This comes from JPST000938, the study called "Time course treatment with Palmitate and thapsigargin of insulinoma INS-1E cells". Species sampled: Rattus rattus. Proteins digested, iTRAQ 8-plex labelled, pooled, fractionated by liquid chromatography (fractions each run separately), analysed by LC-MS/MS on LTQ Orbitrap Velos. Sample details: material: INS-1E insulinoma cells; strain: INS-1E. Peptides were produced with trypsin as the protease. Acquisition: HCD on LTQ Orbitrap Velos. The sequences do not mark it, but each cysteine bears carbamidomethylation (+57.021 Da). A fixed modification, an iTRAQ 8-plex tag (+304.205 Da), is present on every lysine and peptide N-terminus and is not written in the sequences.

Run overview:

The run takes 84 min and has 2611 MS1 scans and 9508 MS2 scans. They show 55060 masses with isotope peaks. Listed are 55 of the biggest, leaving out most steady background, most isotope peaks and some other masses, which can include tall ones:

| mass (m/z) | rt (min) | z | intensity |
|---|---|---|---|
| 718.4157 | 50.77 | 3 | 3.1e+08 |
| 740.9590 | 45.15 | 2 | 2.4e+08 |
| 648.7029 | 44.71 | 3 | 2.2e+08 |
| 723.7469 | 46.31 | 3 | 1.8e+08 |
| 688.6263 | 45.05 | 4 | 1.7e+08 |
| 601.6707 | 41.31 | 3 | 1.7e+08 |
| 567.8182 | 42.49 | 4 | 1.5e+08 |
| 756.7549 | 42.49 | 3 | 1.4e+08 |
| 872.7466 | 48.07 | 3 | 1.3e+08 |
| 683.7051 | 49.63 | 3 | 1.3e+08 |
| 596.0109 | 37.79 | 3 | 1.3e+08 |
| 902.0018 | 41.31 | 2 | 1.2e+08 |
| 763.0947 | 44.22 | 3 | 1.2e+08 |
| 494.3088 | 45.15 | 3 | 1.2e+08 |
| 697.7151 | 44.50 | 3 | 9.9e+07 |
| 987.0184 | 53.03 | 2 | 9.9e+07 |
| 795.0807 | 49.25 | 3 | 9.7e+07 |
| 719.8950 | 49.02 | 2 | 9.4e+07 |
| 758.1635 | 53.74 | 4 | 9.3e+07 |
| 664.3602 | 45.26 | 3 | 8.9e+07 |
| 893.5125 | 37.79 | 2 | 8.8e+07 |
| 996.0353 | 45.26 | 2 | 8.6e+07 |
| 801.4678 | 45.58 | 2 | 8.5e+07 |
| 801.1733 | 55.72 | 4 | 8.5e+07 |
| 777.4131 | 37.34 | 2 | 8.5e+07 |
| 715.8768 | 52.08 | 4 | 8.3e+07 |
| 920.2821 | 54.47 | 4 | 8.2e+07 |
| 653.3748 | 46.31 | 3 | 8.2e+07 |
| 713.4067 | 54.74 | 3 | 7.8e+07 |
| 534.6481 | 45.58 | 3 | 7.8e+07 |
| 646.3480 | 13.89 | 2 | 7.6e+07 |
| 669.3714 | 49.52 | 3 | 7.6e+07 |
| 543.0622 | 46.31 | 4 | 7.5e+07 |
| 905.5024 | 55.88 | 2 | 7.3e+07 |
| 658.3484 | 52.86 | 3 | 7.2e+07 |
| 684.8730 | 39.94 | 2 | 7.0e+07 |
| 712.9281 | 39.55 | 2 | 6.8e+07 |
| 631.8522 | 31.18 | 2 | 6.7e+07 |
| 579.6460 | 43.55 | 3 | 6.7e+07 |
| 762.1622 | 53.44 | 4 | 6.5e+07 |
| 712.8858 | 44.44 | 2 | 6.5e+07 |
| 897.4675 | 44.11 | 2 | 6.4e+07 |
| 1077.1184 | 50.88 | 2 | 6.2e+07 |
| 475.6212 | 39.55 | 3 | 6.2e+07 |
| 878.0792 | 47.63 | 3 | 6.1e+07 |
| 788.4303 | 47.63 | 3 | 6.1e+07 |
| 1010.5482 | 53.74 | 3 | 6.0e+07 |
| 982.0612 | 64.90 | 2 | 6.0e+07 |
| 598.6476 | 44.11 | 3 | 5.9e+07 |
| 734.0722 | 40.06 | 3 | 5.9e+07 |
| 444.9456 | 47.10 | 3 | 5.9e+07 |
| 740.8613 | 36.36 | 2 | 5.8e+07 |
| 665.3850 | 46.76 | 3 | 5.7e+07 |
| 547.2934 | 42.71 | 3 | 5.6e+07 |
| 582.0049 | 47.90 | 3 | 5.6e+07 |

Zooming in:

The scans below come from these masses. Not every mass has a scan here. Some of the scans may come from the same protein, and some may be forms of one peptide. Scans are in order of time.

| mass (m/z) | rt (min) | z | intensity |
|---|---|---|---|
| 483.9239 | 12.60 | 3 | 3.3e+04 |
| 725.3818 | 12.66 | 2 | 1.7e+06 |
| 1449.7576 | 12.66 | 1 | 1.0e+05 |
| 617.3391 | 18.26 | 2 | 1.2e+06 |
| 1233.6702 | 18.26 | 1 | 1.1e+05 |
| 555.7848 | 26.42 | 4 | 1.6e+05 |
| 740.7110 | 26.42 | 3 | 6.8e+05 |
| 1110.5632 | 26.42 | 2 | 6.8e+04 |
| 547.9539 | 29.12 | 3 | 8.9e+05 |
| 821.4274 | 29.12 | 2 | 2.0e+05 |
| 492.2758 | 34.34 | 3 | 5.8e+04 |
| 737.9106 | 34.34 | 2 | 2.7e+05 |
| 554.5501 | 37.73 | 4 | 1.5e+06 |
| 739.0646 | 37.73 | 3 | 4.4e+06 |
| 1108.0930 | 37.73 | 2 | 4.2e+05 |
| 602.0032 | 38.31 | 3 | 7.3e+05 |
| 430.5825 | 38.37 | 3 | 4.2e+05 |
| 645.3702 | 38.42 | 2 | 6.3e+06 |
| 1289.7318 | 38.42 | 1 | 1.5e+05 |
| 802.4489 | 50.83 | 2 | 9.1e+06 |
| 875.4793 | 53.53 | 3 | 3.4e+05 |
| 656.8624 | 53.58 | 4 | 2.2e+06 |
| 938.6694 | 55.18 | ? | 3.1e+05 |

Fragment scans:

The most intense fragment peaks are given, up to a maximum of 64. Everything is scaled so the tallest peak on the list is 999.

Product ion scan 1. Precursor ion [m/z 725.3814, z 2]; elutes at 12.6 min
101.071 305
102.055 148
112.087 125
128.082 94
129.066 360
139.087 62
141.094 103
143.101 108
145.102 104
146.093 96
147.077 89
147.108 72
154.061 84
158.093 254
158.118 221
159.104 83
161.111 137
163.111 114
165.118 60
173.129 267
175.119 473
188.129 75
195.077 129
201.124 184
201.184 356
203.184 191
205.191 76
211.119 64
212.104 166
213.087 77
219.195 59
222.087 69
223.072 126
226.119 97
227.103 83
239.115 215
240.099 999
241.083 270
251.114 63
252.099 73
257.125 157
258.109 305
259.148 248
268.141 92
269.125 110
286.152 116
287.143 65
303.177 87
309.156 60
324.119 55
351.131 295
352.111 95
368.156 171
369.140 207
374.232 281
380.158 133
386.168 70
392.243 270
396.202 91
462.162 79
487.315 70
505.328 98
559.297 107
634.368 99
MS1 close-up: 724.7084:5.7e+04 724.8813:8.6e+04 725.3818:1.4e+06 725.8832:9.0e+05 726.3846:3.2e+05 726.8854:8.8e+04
Possible peptides:
#1 SLEQEQQQR, 99%
From: Prostate tumor-overexpressed gene 1 protein homolog (Ptov1, Q5U2W6, Rattus norvegicus)
Ion assignments: 101.07 imm. Q; 102.06 imm. E; 112.09 imm. R-NH3; 158.09 y1-NH3; 175.12 y1; 286.15 y2-NH3; 303.18 y2; 392.24 b1; 487.32 b2-H2O; 505.33 b2; 559.30 y4; 634.37 b3

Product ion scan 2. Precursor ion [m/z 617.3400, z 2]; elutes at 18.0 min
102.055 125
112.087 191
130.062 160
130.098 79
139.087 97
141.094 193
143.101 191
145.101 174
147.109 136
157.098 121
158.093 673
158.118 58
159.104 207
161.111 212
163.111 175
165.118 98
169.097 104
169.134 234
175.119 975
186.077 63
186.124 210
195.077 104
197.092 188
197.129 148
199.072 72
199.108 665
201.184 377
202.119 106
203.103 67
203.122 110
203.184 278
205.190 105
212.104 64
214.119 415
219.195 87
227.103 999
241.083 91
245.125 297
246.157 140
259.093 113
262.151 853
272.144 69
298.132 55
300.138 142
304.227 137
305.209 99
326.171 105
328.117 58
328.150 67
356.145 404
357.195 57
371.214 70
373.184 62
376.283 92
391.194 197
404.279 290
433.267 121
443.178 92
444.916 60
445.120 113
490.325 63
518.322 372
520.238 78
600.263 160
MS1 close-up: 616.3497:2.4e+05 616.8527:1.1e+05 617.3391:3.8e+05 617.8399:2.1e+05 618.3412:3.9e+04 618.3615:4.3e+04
Possible peptides:
#1 VNVPEESR, 95%
From: Gamma-adducin (Add3, Q62847, Rattus norvegicus)
Ion assignments: 102.06 imm. E; 112.09 imm. R-NH3; 158.09 y1-NH3; 175.12 y1; 245.13 y2-NH3; 262.15 y2; 305.21 cleaved tag; 326.17 internal VPE; 356.15 internal PEE; 373.18 y3-H2O; 376.28 a1; 391.19 y3; 404.28 b1; 443.18 internal PEES; 490.33 a2; 518.32 b2; 520.24 y4; 600.26 y5-NH3

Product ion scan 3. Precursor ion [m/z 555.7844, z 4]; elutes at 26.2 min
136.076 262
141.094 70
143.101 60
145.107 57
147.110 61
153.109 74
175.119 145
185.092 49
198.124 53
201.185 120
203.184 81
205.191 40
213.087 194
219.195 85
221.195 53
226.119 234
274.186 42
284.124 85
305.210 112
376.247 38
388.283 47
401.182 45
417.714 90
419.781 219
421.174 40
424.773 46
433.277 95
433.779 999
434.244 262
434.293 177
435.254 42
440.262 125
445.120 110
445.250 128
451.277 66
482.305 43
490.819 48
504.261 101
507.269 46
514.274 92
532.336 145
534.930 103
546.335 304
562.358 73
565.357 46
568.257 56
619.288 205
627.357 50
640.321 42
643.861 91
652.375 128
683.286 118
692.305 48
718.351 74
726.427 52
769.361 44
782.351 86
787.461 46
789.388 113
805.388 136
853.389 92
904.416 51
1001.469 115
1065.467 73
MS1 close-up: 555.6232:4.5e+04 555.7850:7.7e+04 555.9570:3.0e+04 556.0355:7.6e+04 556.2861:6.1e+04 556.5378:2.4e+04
Possible peptides:
#1 EKPQPDAYDM[Oxidation]M[Oxidation]VR, 99%
From: Similar to 2610033H07Rik protein (Predicted), isoform CRA_b (Nop14, A6IK19, Rattus norvegicus)
Ion assignments: 136.08 imm. Y; 175.12 y1; 274.19 y2; 284.12 internal PDA; 305.21 cleaved tag; 424.77 b2-H2O^2; 433.78 b2^2; 482.31 b3^2; 504.26 y4-CH4SO; 546.34 b4^2; 568.26 y4; 619.29 y5-CH4SO; 643.86 b6-NH3^2; 652.38 b6^2; 683.29 y5; 782.35 y6-CH4SO; 853.39 y7-CH4SO; 1065.47 y9-CH4SO

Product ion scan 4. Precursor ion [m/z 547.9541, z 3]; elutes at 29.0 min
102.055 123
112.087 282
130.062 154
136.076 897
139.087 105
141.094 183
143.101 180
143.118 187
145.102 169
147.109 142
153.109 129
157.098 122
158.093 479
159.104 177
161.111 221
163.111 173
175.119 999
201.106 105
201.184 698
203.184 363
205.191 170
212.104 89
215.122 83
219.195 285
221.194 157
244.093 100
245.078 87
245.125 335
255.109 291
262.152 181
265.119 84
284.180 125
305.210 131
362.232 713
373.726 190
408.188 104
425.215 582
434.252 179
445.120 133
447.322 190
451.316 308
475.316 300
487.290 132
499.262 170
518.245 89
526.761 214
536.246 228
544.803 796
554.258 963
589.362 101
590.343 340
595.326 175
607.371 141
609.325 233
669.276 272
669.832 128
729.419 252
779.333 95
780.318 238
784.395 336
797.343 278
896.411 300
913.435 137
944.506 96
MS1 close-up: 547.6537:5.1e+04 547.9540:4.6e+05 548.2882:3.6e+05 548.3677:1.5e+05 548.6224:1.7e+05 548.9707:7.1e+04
Possible peptides:
#1 GLDRVQDEYSR, 99%
From: Synaptic vesicle glycoprotein 2A (Sv2a, Q02563, Rattus norvegicus)
Ion assignments: 102.06 imm. E; 112.09 imm. R-NH3; 136.08 imm. Y; 158.09 y1-NH3; 175.12 y1; 244.09 internal QD; 245.08 internal DE; 245.13 y2-NH3; 262.15 y2; 305.21 cleaved tag; 362.23 b1; 373.73 b4^2; 408.19 y3-NH3; 425.22 y3; 447.32 a2; 475.32 b2; 487.29 b6^2; 499.26 internal DRVQ; 518.25 y8-NH3^2; 526.76 y8^2; 536.25 y4-H2O; 544.80 b7^2; 554.26 y4; 590.34 b3; 609.33 b8^2; 669.28 y5; 729.42 b4-NH3; 779.33 y6-H2O; 780.32 y6-NH3; 797.34 y6; 896.41 y7

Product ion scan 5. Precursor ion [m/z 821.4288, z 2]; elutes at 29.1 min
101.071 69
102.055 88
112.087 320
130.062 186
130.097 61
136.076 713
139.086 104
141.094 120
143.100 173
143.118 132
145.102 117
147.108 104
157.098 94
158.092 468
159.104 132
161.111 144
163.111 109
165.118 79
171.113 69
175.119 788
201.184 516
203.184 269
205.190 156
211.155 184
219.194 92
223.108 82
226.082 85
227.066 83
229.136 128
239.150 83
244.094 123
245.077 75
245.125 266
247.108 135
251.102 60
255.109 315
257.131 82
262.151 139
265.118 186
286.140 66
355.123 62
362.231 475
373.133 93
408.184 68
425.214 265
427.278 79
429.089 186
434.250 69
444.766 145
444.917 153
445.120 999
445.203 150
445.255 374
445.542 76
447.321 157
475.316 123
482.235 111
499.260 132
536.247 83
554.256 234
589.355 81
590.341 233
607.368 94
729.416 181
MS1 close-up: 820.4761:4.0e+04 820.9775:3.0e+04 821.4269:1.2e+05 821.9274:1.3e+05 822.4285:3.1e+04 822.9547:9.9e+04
Same neutral mass as scan 4, in a different charge state and at about the same time. The peaks in common include that scan's b1, b2, b3, y1, y2, y3 and y4.
Possible peptides:
#1 GLDRVQDEYSR, 99%
From: Synaptic vesicle glycoprotein 2A (Sv2a, Q02563, Rattus norvegicus)
Ion assignments: 101.07 imm. Q; 102.06 imm. E; 112.09 imm. R-NH3; 136.08 imm. Y; 158.09 y1-NH3; 175.12 y1; 245.13 y2-NH3; 262.15 y2; 355.12 internal QDE-H2O; 362.23 b1; 373.13 internal QDE; 408.18 y3-NH3; 425.21 y3; 447.32 a2; 475.32 b2; 499.26 internal DRVQ; 536.25 y4-H2O; 554.26 y4; 590.34 b3; 729.42 b4-NH3

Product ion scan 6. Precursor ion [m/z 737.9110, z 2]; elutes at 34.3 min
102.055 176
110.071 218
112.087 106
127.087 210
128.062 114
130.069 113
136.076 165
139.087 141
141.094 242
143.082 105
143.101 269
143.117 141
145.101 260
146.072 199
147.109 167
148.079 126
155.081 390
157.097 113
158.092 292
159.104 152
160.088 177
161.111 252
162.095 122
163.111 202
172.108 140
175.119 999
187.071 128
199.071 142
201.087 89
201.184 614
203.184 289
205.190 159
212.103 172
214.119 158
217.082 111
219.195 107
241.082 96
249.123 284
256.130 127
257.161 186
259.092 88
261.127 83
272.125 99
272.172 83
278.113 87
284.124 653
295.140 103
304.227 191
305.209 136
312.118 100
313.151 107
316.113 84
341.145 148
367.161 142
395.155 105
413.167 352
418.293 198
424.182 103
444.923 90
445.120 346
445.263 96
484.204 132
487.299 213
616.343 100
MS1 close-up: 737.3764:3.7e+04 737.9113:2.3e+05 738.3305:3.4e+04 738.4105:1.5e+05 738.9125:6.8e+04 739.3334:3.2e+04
Possible peptides:
#1 ITGPGEEAAAVR, 90%
From: Leukocyte receptor cluster member 9 (Leng9, A0A8I5ZW03, Rattus norvegicus)
Ion assignments: 102.06 imm. E; 112.09 imm. R-NH3; 158.09 y1-NH3; 175.12 y1; 257.16 y2-NH3; 305.21 cleaved tag; 418.29 b1; 487.30 y5; 616.34 y6

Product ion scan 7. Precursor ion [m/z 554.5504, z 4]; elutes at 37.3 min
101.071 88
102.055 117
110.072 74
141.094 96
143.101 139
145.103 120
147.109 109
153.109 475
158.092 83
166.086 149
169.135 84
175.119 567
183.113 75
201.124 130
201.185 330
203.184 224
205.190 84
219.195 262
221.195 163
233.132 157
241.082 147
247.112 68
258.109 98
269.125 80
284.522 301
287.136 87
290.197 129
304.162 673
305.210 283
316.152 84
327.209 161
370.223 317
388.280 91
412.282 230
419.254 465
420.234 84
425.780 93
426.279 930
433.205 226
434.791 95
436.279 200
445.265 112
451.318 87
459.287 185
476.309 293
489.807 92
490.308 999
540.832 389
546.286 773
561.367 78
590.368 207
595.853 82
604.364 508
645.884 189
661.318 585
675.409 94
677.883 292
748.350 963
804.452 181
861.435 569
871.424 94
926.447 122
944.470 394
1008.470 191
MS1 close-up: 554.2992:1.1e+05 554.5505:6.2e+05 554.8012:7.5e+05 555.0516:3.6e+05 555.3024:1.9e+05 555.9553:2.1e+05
Possible peptides:
#1 NKQEVM[Oxidation]ISDLEER, 99%
From: Myosin-10 (Myh10, Q9JLT0, Rattus norvegicus)
Ion assignments: 101.07 imm. Q; 102.06 imm. E; 158.09 y1-NH3; 175.12 y1; 183.11 internal IS-H2O; 201.12 internal IS; 247.11 internal VM[Oxidation]; 258.11 internal QE; 287.14 y2-NH3; 304.16 y2; 305.21 cleaved tag; 316.15 internal ISD; 419.25 b1; 426.28 b2^2; 433.21 y3; 490.31 b3^2; 546.29 y4; 561.37 internal KQ; 595.85 b5-NH3^2; 604.36 b5^2; 661.32 y5; 677.88 b6^2; 748.35 y6; 861.44 y7; 944.47 y8-CH4SO; 1008.47 y8

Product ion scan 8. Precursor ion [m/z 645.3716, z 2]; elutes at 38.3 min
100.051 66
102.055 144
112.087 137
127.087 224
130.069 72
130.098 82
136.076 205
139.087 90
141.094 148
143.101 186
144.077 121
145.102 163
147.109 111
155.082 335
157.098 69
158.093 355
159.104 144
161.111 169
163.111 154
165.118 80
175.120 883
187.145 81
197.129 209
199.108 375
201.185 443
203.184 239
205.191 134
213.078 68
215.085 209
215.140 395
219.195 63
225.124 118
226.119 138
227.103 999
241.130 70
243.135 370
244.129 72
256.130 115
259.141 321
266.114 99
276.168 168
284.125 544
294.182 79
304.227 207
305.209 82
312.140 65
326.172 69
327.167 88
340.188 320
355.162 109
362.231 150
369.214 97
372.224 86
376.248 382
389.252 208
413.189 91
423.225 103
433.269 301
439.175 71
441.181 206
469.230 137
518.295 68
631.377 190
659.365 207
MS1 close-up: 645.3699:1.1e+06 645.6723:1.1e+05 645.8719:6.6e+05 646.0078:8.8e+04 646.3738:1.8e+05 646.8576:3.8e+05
Possible peptides:
#1 AGPELELTR, 99%
From: Conserved oligomeric Golgi complex subunit 7 (Cog7, Q3T1G7, Rattus norvegicus)
Ion assignments: 102.06 imm. E; 112.09 imm. R-NH3; 158.09 y1-NH3; 175.12 y1; 259.14 y2-NH3; 266.11 internal GPE-H2O; 276.17 y2; 284.13 internal GPE; 305.21 cleaved tag; 340.19 internal PEL; 372.22 y3-NH3; 376.25 b1; 389.25 y3; 433.27 b2; 469.23 internal PELE; 518.30 y4; 631.38 y5; 659.37 b4

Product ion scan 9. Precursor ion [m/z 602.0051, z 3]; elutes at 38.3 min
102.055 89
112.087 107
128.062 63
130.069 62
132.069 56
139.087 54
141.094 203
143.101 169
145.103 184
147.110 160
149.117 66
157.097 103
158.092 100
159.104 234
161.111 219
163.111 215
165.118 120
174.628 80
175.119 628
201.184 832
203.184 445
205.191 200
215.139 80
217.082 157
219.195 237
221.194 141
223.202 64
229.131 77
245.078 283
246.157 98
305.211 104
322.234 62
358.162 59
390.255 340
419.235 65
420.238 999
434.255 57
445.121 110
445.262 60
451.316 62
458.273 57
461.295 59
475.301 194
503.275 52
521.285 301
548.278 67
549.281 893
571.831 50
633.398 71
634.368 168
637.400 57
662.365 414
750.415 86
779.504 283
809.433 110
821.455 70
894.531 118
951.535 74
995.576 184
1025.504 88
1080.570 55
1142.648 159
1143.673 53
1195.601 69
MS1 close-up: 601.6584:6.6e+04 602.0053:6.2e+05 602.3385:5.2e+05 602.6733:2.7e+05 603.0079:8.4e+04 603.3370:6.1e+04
Possible peptides:
#1 DELFTDTKAR, 99%
From: Carnitine O-palmitoyltransferase 2, mitochondrial (Cpt2, P18886, Rattus norvegicus)
Ion assignments: 102.06 imm. E; 112.09 imm. R-NH3; 158.09 y1-NH3; 175.12 y1; 217.08 internal TD; 229.13 y2-NH3; 246.16 y2; 305.21 cleaved tag; 390.26 y4^2; 420.24 b1; 521.29 a2; 549.28 b2; 571.83 y7^2; 634.37 a3; 662.37 b3; 779.50 y4; 809.43 b4; 894.53 y5; 995.58 y6; 1025.50 b6; 1142.65 y7

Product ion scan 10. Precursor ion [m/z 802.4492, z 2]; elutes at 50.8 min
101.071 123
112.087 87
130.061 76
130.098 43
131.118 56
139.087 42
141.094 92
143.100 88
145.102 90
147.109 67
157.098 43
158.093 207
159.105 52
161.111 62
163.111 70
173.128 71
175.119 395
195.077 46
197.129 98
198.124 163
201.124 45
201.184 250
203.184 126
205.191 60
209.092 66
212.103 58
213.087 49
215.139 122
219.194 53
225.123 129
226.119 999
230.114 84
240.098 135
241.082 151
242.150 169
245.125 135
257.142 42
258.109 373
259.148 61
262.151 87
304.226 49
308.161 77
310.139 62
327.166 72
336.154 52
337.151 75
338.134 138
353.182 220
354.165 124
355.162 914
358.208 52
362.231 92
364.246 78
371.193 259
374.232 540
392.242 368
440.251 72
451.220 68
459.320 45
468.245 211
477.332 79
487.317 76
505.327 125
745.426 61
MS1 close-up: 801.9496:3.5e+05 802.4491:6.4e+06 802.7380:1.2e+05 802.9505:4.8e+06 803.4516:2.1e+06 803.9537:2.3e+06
Possible peptides:
#1 SLPQELQELSR, 99%
From: Similar to 2610033H07Rik protein (Predicted), isoform CRA_b (Nop14, A6IK19, Rattus norvegicus)
Ion assignments: 101.07 imm. Q; 112.09 imm. R-NH3; 158.09 y1-NH3; 175.12 y1; 245.13 y2-NH3; 262.15 y2; 308.16 y5-NH3^2; 358.21 y3-NH3; 364.25 a1; 392.24 b1; 477.33 a2; 487.32 b2-H2O; 505.33 b2; 745.43 y6

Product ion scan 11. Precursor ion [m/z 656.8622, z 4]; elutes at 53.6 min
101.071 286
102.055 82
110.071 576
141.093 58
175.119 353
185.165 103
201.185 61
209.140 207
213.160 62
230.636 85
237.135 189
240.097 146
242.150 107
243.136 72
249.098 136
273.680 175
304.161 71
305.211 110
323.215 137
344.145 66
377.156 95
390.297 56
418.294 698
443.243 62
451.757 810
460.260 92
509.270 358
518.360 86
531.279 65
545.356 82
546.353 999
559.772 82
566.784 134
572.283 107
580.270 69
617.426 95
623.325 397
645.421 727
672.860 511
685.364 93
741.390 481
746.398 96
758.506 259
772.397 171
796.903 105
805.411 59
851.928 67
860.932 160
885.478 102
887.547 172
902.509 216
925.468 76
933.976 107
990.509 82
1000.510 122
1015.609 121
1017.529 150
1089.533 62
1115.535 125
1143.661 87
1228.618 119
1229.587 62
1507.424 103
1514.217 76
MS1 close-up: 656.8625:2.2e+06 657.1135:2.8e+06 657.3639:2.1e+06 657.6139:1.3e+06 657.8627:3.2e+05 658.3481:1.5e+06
Possible peptides:
#1 LQVLEQQHVIDDLSLERER, 99%
From: Janus kinase and microtubule-interacting protein 1 (Jakmip1, Q3SWS9, Rattus norvegicus)
Ion assignments: 101.07 imm. Q; 102.06 imm. E; 110.07 imm. H; 175.12 y1; 185.17 internal VL-CO; 209.14 internal HV-CO; 213.16 internal VL; 230.64 y3^2; 237.14 internal HV; 243.14 internal LE; 304.16 y2; 305.21 cleaved tag; 344.15 internal IDD; 390.30 a1; 418.29 b1; 443.24 internal LSLE; 451.76 y7^2; 460.26 y3; 509.27 y8^2; 518.36 a2; 546.35 b2; 566.78 y9^2; 572.28 y4-NH3; 617.43 a3; 623.33 y10^2; 645.42 b3; 672.86 y11^2; 685.36 y5-NH3; 741.39 y12^2; 758.51 b4; 772.40 y6-NH3; 796.90 y13-NH3^2; 805.41 y13^2; 860.93 y14-NH3^2; 885.48 y7-NH3; 887.55 b5; 902.51 y7; 925.47 y15-NH3^2; 933.98 y15^2; 990.51 y16^2; 1000.51 y8-NH3; 1015.61 b6; 1017.53 y8; 1115.54 y9-NH3; 1143.66 b7; 1228.62 y10-NH3

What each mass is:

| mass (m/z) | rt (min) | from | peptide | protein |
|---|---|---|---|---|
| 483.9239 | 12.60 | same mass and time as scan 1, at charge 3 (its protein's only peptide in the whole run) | SLEQEQQQR | Ptov1 (rests on one peptide) |
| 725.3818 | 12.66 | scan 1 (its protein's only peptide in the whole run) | SLEQEQQQR | Ptov1 (rests on one peptide) |
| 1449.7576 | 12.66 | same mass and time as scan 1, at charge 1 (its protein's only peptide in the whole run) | SLEQEQQQR | Ptov1 (rests on one peptide) |
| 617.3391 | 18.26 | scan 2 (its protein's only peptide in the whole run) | VNVPEESR | Add3 (rests on one peptide) |
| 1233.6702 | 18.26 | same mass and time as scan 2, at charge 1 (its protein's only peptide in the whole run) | VNVPEESR | Add3 (rests on one peptide) |
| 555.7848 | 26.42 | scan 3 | EKPQPDAYDM[Oxidation]M[Oxidation]VR | Nop14 |
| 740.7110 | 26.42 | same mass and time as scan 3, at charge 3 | EKPQPDAYDM[Oxidation]M[Oxidation]VR | Nop14 |
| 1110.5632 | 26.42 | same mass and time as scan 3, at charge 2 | EKPQPDAYDM[Oxidation]M[Oxidation]VR | Nop14 |
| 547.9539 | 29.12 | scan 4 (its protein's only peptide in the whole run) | GLDRVQDEYSR | Sv2a (rests on one peptide) |
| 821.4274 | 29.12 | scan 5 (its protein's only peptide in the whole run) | GLDRVQDEYSR | Sv2a (rests on one peptide) |
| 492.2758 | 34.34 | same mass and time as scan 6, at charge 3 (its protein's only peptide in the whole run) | ITGPGEEAAAVR | Leng9 (rests on one peptide) |
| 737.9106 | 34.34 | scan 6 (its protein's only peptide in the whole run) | ITGPGEEAAAVR | Leng9 (rests on one peptide) |
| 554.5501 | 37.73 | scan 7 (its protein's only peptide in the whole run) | NKQEVM[Oxidation]ISDLEER | Myh10 (rests on one peptide) |
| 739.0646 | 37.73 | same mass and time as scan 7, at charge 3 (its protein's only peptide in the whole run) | NKQEVM[Oxidation]ISDLEER | Myh10 (rests on one peptide) |
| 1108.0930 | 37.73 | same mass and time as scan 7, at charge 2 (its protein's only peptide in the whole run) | NKQEVM[Oxidation]ISDLEER | Myh10 (rests on one peptide) |
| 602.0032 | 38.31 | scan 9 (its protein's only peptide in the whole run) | DELFTDTKAR | Cpt2 (rests on one peptide) |
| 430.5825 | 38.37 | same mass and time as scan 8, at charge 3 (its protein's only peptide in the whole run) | AGPELELTR | Cog7 (rests on one peptide) |
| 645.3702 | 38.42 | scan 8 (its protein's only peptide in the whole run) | AGPELELTR | Cog7 (rests on one peptide) |
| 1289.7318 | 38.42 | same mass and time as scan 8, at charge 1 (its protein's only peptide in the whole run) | AGPELELTR | Cog7 (rests on one peptide) |
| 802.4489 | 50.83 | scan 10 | SLPQELQELSR | Nop14 |
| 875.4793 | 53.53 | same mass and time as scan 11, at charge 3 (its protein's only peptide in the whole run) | LQVLEQQHVIDDLSLERER | Jakmip1 (rests on one peptide) |
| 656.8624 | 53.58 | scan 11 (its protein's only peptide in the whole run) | LQVLEQQHVIDDLSLERER | Jakmip1 (rests on one peptide) |
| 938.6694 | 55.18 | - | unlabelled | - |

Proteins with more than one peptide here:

- Scans 3 and 10: 2 peptides of Similar to 2610033H07Rik protein (Predicted), isoform CRA_b (Nop14, A6IK19, Rattus norvegicus). These scans cover residues 244-256 and 732-742 of its 862 residues.